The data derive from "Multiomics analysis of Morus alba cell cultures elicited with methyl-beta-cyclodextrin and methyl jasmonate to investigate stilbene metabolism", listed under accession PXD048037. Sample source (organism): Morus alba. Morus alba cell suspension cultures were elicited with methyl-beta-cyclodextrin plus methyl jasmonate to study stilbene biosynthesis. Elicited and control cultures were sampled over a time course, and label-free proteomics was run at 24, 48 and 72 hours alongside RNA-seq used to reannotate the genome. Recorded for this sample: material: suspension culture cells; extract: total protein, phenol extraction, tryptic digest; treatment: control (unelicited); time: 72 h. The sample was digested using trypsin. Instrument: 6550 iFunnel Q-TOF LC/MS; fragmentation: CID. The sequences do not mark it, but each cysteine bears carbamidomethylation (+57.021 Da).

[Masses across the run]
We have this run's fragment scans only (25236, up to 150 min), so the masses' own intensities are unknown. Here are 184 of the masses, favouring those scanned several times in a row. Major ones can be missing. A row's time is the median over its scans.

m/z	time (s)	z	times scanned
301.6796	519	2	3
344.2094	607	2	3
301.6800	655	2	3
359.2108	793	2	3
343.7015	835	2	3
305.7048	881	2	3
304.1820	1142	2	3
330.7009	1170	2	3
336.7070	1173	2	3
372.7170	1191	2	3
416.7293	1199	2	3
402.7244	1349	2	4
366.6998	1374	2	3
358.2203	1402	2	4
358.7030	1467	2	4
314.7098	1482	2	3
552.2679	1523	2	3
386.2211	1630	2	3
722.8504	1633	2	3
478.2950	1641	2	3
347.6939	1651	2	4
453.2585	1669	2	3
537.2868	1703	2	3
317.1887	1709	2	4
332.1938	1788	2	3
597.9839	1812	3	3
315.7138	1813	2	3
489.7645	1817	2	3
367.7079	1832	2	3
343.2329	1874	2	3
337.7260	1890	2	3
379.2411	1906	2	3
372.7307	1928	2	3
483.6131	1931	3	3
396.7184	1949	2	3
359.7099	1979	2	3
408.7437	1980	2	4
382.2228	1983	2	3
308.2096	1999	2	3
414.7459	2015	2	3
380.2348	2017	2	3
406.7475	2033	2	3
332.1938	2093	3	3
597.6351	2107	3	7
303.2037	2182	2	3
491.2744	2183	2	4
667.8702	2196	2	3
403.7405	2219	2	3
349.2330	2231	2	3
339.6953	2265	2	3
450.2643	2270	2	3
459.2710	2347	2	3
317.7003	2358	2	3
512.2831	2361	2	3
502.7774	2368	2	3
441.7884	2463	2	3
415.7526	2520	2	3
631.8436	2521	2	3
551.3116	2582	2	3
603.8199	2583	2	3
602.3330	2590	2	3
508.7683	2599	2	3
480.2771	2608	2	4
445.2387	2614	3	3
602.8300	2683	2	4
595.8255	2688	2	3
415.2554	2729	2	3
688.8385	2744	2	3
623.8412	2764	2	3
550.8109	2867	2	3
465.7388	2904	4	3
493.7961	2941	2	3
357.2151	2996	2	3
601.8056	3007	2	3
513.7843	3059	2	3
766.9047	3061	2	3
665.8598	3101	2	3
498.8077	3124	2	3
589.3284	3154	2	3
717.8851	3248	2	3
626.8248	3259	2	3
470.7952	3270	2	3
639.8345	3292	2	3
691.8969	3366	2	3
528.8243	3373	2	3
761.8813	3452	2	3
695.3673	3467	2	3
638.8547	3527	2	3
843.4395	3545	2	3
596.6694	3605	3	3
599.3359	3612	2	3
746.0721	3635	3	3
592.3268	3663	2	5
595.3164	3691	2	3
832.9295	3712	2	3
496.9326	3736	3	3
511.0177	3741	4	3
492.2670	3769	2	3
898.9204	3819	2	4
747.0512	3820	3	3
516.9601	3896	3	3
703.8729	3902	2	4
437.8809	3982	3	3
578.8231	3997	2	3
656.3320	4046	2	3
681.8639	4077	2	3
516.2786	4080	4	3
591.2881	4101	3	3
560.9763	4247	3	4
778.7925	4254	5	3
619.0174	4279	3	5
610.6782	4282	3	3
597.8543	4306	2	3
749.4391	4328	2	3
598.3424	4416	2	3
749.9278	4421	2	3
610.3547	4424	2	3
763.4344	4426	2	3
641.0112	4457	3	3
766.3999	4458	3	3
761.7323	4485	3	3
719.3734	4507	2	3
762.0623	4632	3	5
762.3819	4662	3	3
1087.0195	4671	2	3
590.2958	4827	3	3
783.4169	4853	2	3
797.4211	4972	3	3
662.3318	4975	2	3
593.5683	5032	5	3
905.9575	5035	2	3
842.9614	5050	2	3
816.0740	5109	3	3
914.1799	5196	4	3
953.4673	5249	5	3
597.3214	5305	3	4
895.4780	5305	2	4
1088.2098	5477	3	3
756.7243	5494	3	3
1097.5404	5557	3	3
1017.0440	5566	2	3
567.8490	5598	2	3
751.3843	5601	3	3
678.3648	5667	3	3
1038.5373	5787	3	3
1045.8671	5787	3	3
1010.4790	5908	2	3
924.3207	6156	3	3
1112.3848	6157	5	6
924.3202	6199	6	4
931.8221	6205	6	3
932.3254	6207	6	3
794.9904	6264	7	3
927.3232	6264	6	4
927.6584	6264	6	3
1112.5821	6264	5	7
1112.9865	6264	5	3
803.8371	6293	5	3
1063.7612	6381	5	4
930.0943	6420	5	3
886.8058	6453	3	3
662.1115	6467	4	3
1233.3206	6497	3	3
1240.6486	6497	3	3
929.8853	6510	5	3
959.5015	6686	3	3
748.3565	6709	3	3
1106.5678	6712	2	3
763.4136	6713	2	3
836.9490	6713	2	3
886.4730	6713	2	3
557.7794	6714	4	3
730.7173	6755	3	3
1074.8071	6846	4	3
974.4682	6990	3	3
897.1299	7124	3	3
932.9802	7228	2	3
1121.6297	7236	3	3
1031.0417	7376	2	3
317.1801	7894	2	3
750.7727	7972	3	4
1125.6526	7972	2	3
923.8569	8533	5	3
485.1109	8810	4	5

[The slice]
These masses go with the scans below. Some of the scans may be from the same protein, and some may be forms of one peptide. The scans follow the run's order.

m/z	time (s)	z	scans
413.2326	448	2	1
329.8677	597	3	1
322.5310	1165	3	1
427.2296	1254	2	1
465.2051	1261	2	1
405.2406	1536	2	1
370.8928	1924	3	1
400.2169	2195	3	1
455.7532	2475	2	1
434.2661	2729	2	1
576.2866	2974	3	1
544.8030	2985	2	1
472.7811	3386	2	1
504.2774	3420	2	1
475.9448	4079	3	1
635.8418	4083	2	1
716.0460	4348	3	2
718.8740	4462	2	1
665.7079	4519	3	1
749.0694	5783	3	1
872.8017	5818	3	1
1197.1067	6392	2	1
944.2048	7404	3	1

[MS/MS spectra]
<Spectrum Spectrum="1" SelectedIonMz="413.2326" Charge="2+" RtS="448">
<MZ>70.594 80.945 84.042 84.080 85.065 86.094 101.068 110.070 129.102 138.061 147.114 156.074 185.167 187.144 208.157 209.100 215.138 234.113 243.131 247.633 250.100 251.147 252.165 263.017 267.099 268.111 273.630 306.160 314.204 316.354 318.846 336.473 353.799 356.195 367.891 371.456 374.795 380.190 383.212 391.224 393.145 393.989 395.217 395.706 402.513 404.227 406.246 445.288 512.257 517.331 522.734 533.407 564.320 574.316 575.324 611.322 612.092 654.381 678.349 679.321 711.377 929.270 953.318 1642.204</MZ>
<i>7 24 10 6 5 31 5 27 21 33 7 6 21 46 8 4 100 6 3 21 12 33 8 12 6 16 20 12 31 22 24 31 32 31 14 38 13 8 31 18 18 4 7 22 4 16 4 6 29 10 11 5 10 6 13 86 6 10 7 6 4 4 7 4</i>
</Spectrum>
Match: TLVEHAR
Posterior probability: 0.60
Other candidates: n/a
Peaks accounted for: {"imm L/I": 86.09, "imm H": 110.07, "a2": 187.14, "b2": 215.14, "y5^2": 306.16, "b3": 314.20, "y3": 383.21, "precursor-18^2": 404.23, "y4": 512.26, "y5": 611.32}

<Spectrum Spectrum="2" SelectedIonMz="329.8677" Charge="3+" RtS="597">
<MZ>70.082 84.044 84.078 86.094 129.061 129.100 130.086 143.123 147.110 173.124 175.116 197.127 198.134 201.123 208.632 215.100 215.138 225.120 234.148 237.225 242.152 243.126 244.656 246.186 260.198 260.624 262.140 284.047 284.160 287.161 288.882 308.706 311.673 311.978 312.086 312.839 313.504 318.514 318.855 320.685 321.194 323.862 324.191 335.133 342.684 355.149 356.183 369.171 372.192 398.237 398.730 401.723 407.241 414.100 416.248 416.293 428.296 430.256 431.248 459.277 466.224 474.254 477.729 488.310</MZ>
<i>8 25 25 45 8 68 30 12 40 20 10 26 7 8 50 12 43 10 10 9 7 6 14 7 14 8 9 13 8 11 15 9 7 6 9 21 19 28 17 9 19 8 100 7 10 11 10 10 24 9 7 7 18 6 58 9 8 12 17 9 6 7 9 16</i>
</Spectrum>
Match: KGADKDILK
Posterior probability: 0.95
Other candidates: n/a
Peaks accounted for: {"imm L/I": 86.09, "y1-17": 130.09, "y1": 147.11, "y4^2": 244.66, "y2": 260.20, "y5^2": 308.71, "precursor-18^3": 323.86, "precursor-17^3": 324.19, "b7-17^2": 356.18, "b4": 372.19, "y8^2": 430.26, "y4": 488.31}

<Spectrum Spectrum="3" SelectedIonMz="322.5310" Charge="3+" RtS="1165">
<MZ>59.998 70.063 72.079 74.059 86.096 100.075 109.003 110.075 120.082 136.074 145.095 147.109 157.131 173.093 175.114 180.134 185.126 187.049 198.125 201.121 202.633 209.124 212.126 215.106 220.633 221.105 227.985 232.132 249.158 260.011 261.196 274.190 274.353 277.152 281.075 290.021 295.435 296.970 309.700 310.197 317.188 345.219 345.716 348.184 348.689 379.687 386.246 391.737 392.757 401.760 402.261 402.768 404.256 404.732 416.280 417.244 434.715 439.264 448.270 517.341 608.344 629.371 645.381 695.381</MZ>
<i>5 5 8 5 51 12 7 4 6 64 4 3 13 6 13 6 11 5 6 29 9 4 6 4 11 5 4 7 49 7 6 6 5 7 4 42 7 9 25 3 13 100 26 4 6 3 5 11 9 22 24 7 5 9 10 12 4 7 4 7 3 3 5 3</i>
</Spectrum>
Match: YIATITKR
Posterior probability: 0.99
Other candidates: n/a
Peaks accounted for: {"imm T": 74.06, "imm L/I": 86.10, "imm Y": 136.07, "int. IA-28": 157.13, "y1": 175.11, "int. IA": 185.13, "y3^2": 202.63, "a2": 249.16, "b2": 277.15, "y5^2": 309.70, "y6^2": 345.22, "b3": 348.18, "y3-18": 386.25, "y7-18^2": 392.76, "y7^2": 401.76, "y3": 404.26, "y4": 517.34}

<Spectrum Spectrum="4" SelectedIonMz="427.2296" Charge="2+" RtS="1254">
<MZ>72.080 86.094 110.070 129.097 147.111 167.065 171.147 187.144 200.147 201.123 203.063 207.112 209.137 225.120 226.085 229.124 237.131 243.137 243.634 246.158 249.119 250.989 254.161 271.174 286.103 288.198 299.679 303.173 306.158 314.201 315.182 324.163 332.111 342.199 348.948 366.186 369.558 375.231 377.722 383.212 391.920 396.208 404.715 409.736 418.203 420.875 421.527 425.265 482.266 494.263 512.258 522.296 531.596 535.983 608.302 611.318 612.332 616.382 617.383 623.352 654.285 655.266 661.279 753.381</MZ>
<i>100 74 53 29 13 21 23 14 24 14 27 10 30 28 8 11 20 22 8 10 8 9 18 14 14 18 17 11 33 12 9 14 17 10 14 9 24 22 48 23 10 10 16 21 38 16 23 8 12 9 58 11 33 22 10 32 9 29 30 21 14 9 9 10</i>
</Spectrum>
Match: (+27.99)-TLVEHAR
Posterior probability: 0.85
Other candidates: n/a
Peaks accounted for: {"imm V": 72.08, "imm L/I": 86.09, "imm H": 110.07, "b2-18": 225.12, "b2": 243.14, "y2": 246.16, "b3": 342.20, "y3-17": 366.19, "y3": 383.21, "y4": 512.26, "b5": 608.30, "y5": 611.32}

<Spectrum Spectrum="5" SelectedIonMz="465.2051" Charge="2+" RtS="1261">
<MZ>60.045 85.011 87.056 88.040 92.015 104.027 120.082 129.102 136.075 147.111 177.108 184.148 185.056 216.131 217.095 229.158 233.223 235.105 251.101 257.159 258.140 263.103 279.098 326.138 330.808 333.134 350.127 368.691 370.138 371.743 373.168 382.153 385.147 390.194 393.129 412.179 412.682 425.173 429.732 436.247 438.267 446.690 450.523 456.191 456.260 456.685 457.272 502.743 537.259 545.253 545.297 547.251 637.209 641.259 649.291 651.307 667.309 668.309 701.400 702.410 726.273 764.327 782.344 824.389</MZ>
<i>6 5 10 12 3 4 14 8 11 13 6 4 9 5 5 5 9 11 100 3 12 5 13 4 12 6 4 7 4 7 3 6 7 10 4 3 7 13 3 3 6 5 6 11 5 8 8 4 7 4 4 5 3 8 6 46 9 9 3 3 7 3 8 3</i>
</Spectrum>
Match: DYNFDQK
Posterior probability: 0.95
Other candidates: n/a
Peaks accounted for: {"a1": 88.04, "imm F": 120.08, "imm Y": 136.08, "y1": 147.11, "a2": 251.10, "y2-18": 257.16, "y2-17": 258.14, "b2": 279.10, "y3-17": 373.17, "y3": 390.19, "b3": 393.13, "precursor-18^2": 456.19, "precursor-17^2": 456.69, "y4": 537.26, "b5-18": 637.21, "y5": 651.31}

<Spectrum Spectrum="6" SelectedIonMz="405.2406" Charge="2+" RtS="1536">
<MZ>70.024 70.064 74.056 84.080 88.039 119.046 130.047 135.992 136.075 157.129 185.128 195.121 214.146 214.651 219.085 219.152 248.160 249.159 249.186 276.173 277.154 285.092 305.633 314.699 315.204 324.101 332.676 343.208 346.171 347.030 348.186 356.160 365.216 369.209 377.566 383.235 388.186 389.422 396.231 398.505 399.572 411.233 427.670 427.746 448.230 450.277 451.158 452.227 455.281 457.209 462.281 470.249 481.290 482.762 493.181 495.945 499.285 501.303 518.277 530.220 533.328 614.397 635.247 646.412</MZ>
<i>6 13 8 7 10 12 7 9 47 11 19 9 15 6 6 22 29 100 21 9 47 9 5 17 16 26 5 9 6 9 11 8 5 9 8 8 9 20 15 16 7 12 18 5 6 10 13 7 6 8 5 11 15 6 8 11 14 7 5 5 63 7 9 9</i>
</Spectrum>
Match: YIATITK
Posterior probability: 0.90
Other candidates: n/a
Peaks accounted for: {"imm K-17": 84.08, "imm Y": 136.08, "y2": 248.16, "a2": 249.16, "b2": 277.15, "y5": 533.33, "y6": 646.41}

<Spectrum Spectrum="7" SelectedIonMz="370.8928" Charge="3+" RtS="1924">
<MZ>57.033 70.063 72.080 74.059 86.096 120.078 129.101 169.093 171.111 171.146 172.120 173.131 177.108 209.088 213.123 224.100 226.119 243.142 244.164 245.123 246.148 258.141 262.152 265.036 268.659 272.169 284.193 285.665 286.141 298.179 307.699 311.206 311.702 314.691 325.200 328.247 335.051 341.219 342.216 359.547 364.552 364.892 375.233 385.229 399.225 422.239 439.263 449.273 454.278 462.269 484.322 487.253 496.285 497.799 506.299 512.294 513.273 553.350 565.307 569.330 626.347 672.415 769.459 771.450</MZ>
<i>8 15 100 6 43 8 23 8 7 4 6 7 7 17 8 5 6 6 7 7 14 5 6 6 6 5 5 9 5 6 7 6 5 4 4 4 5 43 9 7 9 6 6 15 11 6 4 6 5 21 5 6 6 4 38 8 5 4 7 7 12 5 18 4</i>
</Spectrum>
Match: VNKPPLSLSR
Posterior probability: 0.99
Other candidates: n/a
Peaks accounted for: {"imm P": 70.06, "imm V": 72.08, "imm L/I": 86.10, "int. NK": 243.14, "y2-17": 245.12, "y2": 262.15, "b5^2": 268.66, "b6^2": 325.20, "b3": 342.22, "precursor-18^3": 364.89, "y3": 375.23, "y7^2": 385.23, "b4-17": 422.24, "b4": 439.26, "y8^2": 449.27, "y4": 462.27, "y9^2": 506.30, "y6": 672.42, "y7": 769.46}
Probable second peptide in the scan: LGIDPPK (2+), giving b2 171.11, y2 244.16, y3 341.22, b4 399.23, y5 569.33, y6 626.35

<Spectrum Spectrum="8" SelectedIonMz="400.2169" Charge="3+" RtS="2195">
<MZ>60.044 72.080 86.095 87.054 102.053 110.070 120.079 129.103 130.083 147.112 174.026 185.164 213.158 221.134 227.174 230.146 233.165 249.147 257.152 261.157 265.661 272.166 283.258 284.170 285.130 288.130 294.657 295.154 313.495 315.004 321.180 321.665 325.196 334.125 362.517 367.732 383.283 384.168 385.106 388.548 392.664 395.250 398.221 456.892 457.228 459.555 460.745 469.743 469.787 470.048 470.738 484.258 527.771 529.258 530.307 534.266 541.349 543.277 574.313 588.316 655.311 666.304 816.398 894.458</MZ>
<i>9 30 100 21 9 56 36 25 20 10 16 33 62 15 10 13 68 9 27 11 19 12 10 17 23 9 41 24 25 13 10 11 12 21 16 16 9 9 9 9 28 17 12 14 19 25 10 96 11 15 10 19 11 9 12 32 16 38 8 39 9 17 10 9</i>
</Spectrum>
Match: LFHAAEFVHK
Posterior probability: 0.99
Other candidates: n/a
Peaks accounted for: {"imm V": 72.08, "imm L/I": 86.10, "imm E": 102.05, "imm H": 110.07, "imm F": 120.08, "y1-18": 129.10, "y1-17": 130.08, "y1": 147.11, "a2": 233.17, "b2": 261.16, "y2": 284.17, "y8^3": 313.50, "y5-17^2": 321.67, "b3": 398.22, "y8^2": 469.74, "y4": 530.31, "y9-18^2": 534.27, "y9^2": 543.28, "b7": 816.40}

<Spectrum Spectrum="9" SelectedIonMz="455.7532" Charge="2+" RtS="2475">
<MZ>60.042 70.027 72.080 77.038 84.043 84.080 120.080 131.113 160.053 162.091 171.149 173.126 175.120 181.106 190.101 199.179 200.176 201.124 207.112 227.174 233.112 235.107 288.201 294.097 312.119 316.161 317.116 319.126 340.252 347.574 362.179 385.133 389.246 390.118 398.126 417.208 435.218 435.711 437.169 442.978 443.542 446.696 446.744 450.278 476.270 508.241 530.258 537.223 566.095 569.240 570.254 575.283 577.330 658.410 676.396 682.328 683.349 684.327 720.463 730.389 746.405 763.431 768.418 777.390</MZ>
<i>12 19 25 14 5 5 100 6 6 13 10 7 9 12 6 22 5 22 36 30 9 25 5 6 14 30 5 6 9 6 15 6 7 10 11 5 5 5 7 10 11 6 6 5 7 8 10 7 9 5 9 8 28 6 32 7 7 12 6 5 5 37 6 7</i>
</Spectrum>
Match: FSVTSTLR
Posterior probability: 0.99
Other candidates: n/a
Peaks accounted for: {"imm V": 72.08, "imm F": 120.08, "int. VT-28": 173.13, "y1": 175.12, "int. VT": 201.12, "a2": 207.11, "b2": 235.11, "y2": 288.20, "b3-18": 316.16, "y3": 389.25, "b4-18": 417.21, "b4": 435.22, "precursor-18^2": 446.74, "y5": 577.33, "y6": 676.40, "y7-17": 746.41, "y7": 763.43}

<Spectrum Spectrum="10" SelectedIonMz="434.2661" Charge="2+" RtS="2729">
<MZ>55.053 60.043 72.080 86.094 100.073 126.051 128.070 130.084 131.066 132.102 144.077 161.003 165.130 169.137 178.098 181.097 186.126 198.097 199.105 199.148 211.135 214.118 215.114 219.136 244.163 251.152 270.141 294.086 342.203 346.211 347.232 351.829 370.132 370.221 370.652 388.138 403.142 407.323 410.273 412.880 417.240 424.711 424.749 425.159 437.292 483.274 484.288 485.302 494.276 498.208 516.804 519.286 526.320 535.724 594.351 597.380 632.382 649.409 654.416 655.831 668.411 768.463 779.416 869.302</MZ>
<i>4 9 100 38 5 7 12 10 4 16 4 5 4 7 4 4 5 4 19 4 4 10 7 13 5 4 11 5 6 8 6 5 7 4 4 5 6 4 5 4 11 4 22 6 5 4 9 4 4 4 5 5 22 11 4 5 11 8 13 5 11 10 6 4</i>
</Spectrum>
Match: VNKPPLSL
Posterior probability: 0.90
Other candidates: n/a
Peaks accounted for: {"imm S": 60.04, "imm V": 72.08, "imm L/I": 86.09, "y1": 132.10, "a2": 186.13, "b4-18^2": 211.14, "b2": 214.12, "y2": 219.14, "b5-17": 519.29, "y5": 526.32, "b6-17": 632.38, "b6": 649.41, "y6": 654.42, "y7": 768.46}

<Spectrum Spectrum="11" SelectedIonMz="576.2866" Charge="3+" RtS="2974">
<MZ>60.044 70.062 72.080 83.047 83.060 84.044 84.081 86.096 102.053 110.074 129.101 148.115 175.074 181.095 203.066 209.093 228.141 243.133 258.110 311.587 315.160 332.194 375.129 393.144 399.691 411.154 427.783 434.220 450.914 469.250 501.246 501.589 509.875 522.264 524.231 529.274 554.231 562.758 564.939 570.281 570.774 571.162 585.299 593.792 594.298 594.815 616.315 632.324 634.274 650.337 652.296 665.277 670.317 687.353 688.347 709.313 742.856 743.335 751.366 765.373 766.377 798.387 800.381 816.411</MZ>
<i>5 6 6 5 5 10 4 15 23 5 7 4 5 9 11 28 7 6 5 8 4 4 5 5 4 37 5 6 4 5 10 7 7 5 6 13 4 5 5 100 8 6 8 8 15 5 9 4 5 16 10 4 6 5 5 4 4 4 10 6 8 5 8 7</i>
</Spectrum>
Match: QPSDLELEQAFHQGK
Posterior probability: 0.99
Other candidates: n/a
Peaks accounted for: {"imm S": 60.04, "imm P": 70.06, "imm E-18": 84.04, "imm K-17": 84.08, "imm L/I": 86.10, "imm E": 102.05, "imm H": 110.07, "y1-18": 129.10, "int. SD": 203.07, "b2-17": 209.09, "int. LE": 243.13, "int. EQ": 258.11, "y3-17": 315.16, "y3": 332.19, "y7-17^2": 399.69, "b4-17": 411.15, "y4": 469.25, "y13^3": 501.25, "b5-17": 524.23, "y9^2": 529.27, "precursor-18^3": 570.28, "y10^2": 593.79, "y5": 616.32, "y11^2": 650.34, "b6-18": 652.30, "b6": 670.32, "y6": 687.35, "y13-17^2": 742.86, "y13^2": 751.37, "b7-18": 765.37, "y7-17": 798.39}

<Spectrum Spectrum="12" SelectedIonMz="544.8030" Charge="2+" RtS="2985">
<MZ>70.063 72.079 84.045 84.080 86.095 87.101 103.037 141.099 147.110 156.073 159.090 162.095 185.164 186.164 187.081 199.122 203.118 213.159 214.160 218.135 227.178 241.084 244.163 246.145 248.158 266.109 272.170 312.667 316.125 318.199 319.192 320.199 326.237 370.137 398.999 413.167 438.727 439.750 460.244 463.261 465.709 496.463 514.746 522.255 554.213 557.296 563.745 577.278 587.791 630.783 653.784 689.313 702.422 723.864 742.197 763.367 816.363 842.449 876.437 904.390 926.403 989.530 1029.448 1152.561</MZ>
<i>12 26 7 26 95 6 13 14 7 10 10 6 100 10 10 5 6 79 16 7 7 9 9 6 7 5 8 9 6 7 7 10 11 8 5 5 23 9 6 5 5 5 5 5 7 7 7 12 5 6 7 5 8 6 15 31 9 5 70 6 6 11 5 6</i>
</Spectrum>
Match: VIIWEEATK
Posterior probability: 0.99
Other candidates: n/a
Peaks accounted for: {"imm V": 72.08, "imm E-18": 84.05, "imm K-17": 84.08, "imm L/I": 86.10, "y1": 147.11, "imm W": 159.09, "a2": 185.16, "b2": 213.16, "y2": 248.16, "int. WE": 316.13, "y3": 319.19, "b3": 326.24, "y7^2": 438.73, "y5": 577.28, "y6": 763.37, "y7": 876.44, "y8": 989.53}

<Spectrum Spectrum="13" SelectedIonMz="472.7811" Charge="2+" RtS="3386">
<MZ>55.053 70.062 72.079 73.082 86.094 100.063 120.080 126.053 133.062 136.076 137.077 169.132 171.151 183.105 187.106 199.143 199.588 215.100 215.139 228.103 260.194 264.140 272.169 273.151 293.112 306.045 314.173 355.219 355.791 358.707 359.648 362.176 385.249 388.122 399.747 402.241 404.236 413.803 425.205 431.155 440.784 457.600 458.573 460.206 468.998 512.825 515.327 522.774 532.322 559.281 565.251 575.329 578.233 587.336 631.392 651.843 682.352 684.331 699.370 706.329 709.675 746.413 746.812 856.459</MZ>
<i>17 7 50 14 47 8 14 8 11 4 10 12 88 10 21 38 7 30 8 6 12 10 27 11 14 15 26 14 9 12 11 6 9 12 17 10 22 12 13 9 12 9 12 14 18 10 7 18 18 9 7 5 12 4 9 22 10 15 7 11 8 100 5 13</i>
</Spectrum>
Match: VVDVFIPR
Posterior probability: 0.99
Other candidates: n/a
Peaks accounted for: {"imm P": 70.06, "imm V": 72.08, "imm L/I": 86.09, "imm F": 120.08, "a2": 171.15, "int. VD-28": 187.11, "b2": 199.14, "int. VD": 215.10, "y2": 272.17, "b3": 314.17, "y3": 385.25, "y4": 532.32, "y5": 631.39, "y6": 746.41}

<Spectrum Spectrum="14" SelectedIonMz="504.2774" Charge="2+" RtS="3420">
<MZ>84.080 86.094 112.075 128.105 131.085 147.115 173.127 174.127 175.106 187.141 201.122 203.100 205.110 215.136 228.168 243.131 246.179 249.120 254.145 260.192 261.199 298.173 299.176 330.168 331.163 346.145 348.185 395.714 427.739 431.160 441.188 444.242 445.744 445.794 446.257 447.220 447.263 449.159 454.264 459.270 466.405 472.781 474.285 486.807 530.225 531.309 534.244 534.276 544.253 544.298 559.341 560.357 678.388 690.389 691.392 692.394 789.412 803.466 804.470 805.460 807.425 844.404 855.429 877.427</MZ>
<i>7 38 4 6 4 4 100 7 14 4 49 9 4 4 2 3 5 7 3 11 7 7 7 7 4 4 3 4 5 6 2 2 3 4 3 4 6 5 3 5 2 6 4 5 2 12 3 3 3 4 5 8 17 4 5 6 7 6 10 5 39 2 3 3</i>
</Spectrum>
Match: SIEFGDIVK
Posterior probability: 0.99
Other candidates: n/a
Peaks accounted for: {"imm K-17": 84.08, "imm L/I": 86.09, "y1": 147.12, "a2": 173.13, "b2": 201.12, "y2-18": 228.17, "int. IE": 243.13, "y2": 246.18, "b3": 330.17, "int. IEFG": 447.22, "y4": 474.29, "y5": 531.31, "y6": 678.39, "y7-18": 789.41, "y7": 807.43}

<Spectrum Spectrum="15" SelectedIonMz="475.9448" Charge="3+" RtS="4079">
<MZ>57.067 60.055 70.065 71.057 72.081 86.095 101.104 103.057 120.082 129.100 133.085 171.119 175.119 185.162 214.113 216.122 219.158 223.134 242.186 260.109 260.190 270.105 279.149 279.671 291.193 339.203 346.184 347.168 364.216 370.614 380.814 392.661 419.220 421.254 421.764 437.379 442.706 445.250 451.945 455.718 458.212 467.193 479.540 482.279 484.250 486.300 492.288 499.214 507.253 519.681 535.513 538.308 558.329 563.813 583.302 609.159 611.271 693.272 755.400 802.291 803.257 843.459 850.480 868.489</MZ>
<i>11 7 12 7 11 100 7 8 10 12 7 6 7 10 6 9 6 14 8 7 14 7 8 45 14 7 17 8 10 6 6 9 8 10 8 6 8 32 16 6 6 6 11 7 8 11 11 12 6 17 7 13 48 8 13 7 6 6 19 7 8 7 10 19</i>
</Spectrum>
Match: KLPFPDGILVNGR
Posterior probability: 0.99
Other candidates: n/a
Peaks accounted for: {"imm P": 70.07, "imm V": 72.08, "imm L/I": 86.10, "imm F": 120.08, "y1": 175.12, "b2": 242.19, "y5^2": 279.67, "y3": 346.18, "y4": 445.25, "b9-18^2": 482.28, "b4": 486.30, "y5": 558.33, "b7": 755.40, "y8": 843.46, "b8-18": 850.48, "b8": 868.49}

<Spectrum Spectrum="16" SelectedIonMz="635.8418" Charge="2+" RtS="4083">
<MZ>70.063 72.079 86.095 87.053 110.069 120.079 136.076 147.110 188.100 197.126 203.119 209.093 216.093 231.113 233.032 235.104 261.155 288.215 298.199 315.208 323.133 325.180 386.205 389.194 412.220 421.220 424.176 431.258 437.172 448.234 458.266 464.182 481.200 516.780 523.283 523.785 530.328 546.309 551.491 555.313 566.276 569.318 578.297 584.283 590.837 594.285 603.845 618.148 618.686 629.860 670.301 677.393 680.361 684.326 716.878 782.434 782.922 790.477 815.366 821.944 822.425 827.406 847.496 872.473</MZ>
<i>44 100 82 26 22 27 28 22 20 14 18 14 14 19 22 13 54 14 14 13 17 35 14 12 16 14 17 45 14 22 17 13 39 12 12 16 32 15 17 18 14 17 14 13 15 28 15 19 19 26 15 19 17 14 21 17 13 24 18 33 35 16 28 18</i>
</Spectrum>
Match: (-17.03)-QPNTGLFVGLNK
Posterior probability: 0.99
Other candidates: n/a
Peaks accounted for: {"imm P": 70.06, "imm V": 72.08, "imm L/I": 86.10, "imm F": 120.08, "y1": 147.11, "b2": 209.09, "y2": 261.16, "b3": 323.13, "b4": 424.18, "y4": 431.26, "b5": 481.20, "y10-17^2": 523.28, "y10-17^2 13C": 523.79, "y5": 530.33, "b6": 594.29, "y6": 677.39, "y7": 790.48, "y8": 847.50}

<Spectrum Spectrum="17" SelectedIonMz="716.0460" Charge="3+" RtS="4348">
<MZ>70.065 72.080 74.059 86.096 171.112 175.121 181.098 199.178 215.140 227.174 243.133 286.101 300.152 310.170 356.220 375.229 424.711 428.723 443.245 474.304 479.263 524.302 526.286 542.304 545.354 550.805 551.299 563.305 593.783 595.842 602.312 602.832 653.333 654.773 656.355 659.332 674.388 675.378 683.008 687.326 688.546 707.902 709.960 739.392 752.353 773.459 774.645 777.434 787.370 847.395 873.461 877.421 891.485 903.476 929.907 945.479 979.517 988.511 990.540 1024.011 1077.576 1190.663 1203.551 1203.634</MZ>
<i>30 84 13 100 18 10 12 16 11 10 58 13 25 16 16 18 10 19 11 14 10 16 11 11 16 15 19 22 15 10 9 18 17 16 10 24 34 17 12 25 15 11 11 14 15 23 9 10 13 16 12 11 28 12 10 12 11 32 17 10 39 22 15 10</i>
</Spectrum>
Match: VAPTYHLYTPSE(+14.02)VEAVISR
Posterior probability: 0.85
Other candidates: n/a
Peaks accounted for: {"imm P": 70.07, "imm V": 72.08, "imm T": 74.06, "imm L/I": 86.10, "b2": 171.11, "y1": 175.12, "y3": 375.23, "y4": 474.30, "y10^2": 550.81, "y6": 674.39, "y13^2": 739.39, "y7": 773.46, "b8": 945.48, "y17-18^2": 979.52, "y17^2": 988.51, "y18^2": 1024.01}

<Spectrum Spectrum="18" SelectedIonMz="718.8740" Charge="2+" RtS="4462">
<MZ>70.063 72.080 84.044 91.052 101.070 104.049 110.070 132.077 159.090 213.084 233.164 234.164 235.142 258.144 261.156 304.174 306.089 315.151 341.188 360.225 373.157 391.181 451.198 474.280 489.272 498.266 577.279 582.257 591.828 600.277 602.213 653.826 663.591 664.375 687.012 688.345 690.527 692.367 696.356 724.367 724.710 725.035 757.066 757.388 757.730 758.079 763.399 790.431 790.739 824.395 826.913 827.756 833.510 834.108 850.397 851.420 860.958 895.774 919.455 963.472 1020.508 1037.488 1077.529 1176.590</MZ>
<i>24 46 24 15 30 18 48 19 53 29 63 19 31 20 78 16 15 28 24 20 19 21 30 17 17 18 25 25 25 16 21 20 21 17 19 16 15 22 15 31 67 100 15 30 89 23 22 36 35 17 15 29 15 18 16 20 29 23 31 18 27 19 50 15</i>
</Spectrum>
Match: LFVGGLSWSVDEK
Posterior probability: 0.99
Other candidates: n/a
Peaks accounted for: {"imm V": 72.08, "imm E-18": 84.04, "imm W": 159.09, "a2": 233.16, "y2-18": 258.14, "b2": 261.16, "b3": 360.23, "y3": 391.18, "b5": 474.28, "y5": 577.28, "y12-17^2": 653.83, "y7": 850.40, "y8": 963.47, "y9": 1020.51, "y10": 1077.53, "y11": 1176.59}

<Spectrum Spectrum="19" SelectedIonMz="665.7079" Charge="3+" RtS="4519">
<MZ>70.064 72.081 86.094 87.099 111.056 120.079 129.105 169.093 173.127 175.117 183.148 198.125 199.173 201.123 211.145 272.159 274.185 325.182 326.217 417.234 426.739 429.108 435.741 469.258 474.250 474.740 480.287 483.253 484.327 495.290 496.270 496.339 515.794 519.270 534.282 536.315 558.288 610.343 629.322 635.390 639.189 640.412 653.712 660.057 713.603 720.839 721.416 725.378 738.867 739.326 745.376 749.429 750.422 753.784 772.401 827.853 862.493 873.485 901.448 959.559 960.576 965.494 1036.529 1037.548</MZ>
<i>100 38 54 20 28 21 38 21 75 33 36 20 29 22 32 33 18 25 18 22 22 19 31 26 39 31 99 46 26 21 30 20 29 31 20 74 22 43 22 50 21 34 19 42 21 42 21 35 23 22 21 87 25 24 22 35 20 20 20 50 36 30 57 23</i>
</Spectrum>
Match: LIHLNSATDAPLNVTFIR
Posterior probability: 0.90
Other candidates: n/a
Peaks accounted for: {"imm P": 70.06, "imm V": 72.08, "imm L/I": 86.09, "imm F": 120.08, "int. VT-28": 173.13, "y1": 175.12, "int. VT": 201.12, "int. PLN": 325.18, "b8-17^2": 417.23, "b9-18^2": 474.25, "b9-17^2": 474.74, "y8^2": 480.29, "b9^2": 483.25, "y9^2": 515.79, "y4": 536.32, "b11-18^2": 558.29, "y5": 635.39, "b7": 749.43, "b15-17^2": 772.40, "y7": 862.49, "y8": 959.56, "b9": 965.49, "b10": 1036.53}

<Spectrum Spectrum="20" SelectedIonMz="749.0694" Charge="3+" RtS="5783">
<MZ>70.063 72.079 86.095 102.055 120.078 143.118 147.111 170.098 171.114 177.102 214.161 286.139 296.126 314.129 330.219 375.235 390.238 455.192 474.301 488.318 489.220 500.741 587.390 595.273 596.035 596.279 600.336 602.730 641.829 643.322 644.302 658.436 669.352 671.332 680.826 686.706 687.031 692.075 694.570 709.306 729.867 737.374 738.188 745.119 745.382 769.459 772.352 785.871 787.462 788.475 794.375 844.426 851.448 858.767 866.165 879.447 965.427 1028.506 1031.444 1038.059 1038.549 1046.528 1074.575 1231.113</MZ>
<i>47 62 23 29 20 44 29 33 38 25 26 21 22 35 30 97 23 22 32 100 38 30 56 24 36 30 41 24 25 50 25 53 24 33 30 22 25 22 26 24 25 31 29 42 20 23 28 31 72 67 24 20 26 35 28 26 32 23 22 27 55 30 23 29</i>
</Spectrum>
Relative to scan 17, this peptide measures about 99.07 Da heavier. The peaks in common include scan 17's b2. Shifted by that mass, divided by the ion's charge: scan 17's y10^2 to 600.34 (y11^2 here), y17^2 to 1038.06 (y18^2 here).
Match: VAPTYHLYTPSEVEAVISRL
Posterior probability: 0.90
Other candidates: n/a
Peaks accounted for: {"imm P": 70.06, "imm V": 72.08, "imm L/I": 86.10, "imm E": 102.06, "a2": 143.12, "b2": 171.11, "int. TPS": 286.14, "y3": 375.24, "y4": 488.32, "y5": 587.39, "y11^2": 600.34, "y6": 658.44, "b12-18^2": 671.33, "b13^2": 729.87, "y7-18": 769.46, "y7": 787.46, "b14^2": 794.38, "b16^2": 879.45, "b9-18": 1028.51, "y18^2": 1038.06, "b9": 1046.53}

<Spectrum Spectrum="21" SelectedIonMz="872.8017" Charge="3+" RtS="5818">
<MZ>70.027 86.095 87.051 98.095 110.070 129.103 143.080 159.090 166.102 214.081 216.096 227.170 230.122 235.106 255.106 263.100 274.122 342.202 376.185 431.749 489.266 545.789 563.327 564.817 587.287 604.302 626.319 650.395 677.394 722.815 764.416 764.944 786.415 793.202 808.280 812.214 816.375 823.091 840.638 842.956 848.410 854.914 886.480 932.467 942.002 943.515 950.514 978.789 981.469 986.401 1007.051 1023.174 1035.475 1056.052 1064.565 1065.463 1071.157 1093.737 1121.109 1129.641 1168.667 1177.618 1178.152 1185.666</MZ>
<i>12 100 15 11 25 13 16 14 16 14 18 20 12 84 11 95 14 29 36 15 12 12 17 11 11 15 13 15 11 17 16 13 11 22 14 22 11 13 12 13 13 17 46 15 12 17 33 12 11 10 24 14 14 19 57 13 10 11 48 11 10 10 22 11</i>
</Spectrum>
Match: DFLLDLQSGTLDLGPGLNALSSNKK
Posterior probability: 0.90
Other candidates: n/a
Peaks accounted for: {"imm L/I": 86.10, "y1-18": 129.10, "int. QS": 216.10, "a2": 235.11, "b2": 263.10, "int. LLD": 342.20, "b3": 376.19, "b4": 489.27, "y11^2": 564.82, "b5": 604.30, "y17^2": 842.96, "y18^2": 886.48, "b8": 932.47, "y19-17^2": 942.00, "y19^2": 950.51, "y20^2": 1007.05, "y21-17^2": 1056.05, "y21^2": 1064.57, "y22^2": 1121.11, "y23-18^2": 1168.67, "y12": 1185.67}

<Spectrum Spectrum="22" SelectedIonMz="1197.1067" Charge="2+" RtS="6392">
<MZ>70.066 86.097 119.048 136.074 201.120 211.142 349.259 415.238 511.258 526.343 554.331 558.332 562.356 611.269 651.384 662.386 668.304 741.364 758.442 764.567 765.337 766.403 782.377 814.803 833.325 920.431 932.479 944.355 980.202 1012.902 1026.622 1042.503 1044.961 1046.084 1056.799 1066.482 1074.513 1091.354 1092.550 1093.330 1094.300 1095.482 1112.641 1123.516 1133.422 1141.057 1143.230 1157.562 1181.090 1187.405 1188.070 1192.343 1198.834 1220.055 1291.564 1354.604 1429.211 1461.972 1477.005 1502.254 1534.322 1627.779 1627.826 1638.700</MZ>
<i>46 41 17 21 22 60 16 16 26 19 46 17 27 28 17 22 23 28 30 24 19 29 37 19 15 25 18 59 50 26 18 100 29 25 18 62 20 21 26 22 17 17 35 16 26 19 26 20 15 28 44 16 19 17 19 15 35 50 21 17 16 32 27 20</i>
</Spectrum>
Match: IPVPFPDPSGDYTILIGDWYK
Posterior probability: 0.90
Other candidates: n/a
Peaks accounted for: {"imm P": 70.07, "imm L/I": 86.10, "imm Y": 136.07, "b2": 211.14, "b5": 554.33, "y4": 611.27, "b6": 651.38, "y5": 668.30, "b7": 766.40, "y16^2": 920.43, "b9-18": 932.48, "y18^2": 1042.50, "precursor-18^2": 1188.07, "y14": 1627.78}

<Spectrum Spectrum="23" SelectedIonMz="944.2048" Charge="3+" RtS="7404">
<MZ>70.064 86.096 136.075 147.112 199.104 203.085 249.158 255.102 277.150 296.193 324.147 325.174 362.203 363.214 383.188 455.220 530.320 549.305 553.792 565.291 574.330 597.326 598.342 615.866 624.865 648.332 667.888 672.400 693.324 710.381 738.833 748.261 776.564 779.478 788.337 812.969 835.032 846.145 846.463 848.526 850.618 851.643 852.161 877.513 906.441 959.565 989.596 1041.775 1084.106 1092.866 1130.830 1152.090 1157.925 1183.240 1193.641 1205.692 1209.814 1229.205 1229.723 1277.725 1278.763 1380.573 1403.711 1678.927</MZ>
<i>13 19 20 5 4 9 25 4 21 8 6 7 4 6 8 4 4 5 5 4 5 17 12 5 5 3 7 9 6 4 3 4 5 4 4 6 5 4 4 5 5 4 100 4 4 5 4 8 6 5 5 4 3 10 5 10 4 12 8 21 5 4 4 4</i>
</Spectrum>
Match: YLPPELQVVLISATLPHEILEITNK
Posterior probability: 0.90
Other candidates: n/a
Peaks accounted for: {"imm P": 70.06, "imm L/I": 86.10, "imm Y": 136.08, "y1": 147.11, "a2": 249.16, "b2": 277.15, "y3": 362.20, "int. PPELQ": 565.29, "y10^2": 597.33, "y10": 1193.64, "y22^2": 1229.21, "y23^2": 1277.73, "y15": 1678.93}

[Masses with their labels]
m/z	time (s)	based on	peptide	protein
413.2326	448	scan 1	TLVEHAR (uncertain)	Proteasome subunit alpha type (W9RD00), if the peptide is right
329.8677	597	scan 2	KGADKDILK	Expansin-like A1 (W9RTP1)
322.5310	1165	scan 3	YIATITKR	NAD(P)H dehydrogenase (quinone) (W9SHP8)
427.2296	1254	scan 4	(+27.99)-TLVEHAR	Proteasome subunit alpha type (W9RD00)
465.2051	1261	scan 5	DYNFDQK	Mitochondrial outer membrane protein porin 4 (W9T279)
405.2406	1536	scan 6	YIATITK	NAD(P)H dehydrogenase (quinone) (W9SHP8)
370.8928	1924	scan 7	VNKPPLSLSR	60S ribosomal protein L18-2 (W9RVZ7)
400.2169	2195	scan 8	LFHAAEFVHK	C2H2-type domain-containing protein (W9QUS4)
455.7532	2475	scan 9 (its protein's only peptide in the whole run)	FSVTSTLR	UBX domain-containing protein 4 (W9RFC9) (rests on one peptide)
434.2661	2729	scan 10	VNKPPLSL	60S ribosomal protein L18-2 (W9RVZ7)
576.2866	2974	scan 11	QPSDLELEQAFHQGK	NAD(P)H dehydrogenase (quinone) (W9SHP8)
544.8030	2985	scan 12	VIIWEEATK	Protein SEC13-like protein (W9R6B1)
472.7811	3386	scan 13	VVDVFIPR	Serine/arginine-rich splicing factor 2 (W9RSV8)
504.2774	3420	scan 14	SIEFGDIVK	fumarate hydratase (W9RTY2)
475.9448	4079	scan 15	KLPFPDGILVNGR	L-ascorbate oxidase-like protein (W9RQI7)
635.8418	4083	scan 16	(-17.03)-QPNTGLFVGLNK	60S ribosomal protein L36 (W9SA24)
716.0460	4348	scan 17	VAPTYHLYTPSE(+14.02)VEAVISR	Proteasome subunit alpha type (W9RD00)
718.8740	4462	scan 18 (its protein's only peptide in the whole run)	LFVGGLSWSVDEK	Glycine-rich RNA-binding protein 2 (W9QHY3) (rests on one peptide)
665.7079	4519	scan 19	LIHLNSATDAPLNVTFIR	50S ribosomal protein L25 (W9QX27)
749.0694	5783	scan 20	VAPTYHLYTPSEVEAVISRL	Proteasome subunit alpha type (W9RD00)
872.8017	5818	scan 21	DFLLDLQSGTLDLGPGLNALSSNKK	C2H2-type domain-containing protein (W9QUS4)
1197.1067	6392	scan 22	IPVPFPDPSGDYTILIGDWYK	L-ascorbate oxidase-like protein (W9RQI7)
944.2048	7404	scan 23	YLPPELQVVLISATLPHEILEITNK	RNA helicase (W9SYJ0)

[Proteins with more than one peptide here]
- Scans 3, 6 and 11: 3 peptides of NAD(P)H dehydrogenase (quinone) (L484_002936, W9SHP8, Morus notabilis). These scans cover residues 176-198 of its 203 residues.
- Scans 4, 17 and 20: 3 peptides of Proteasome subunit alpha type (L484_024735, W9RD00, Morus notabilis). These scans cover residues 97-103 and 228-247 of its 247 residues. Scan 1 may belong here too.
- Scans 7 and 10: 2 peptides of 60S ribosomal protein L18-2 (L484_001132, W9RVZ7, Morus notabilis). These scans cover residues 79-88 of its 209 residues.
- Scans 8 and 21: 2 peptides of C2H2-type domain-containing protein (L484_022506, W9QUS4, Morus notabilis). These scans cover residues 280-304 and 521-530 of its 746 residues.
- Scans 15 and 22: 2 peptides of L-ascorbate oxidase-like protein (L484_011664, W9RQI7, Morus notabilis). These scans cover residues 148-168 and 183-195 of its 541 residues.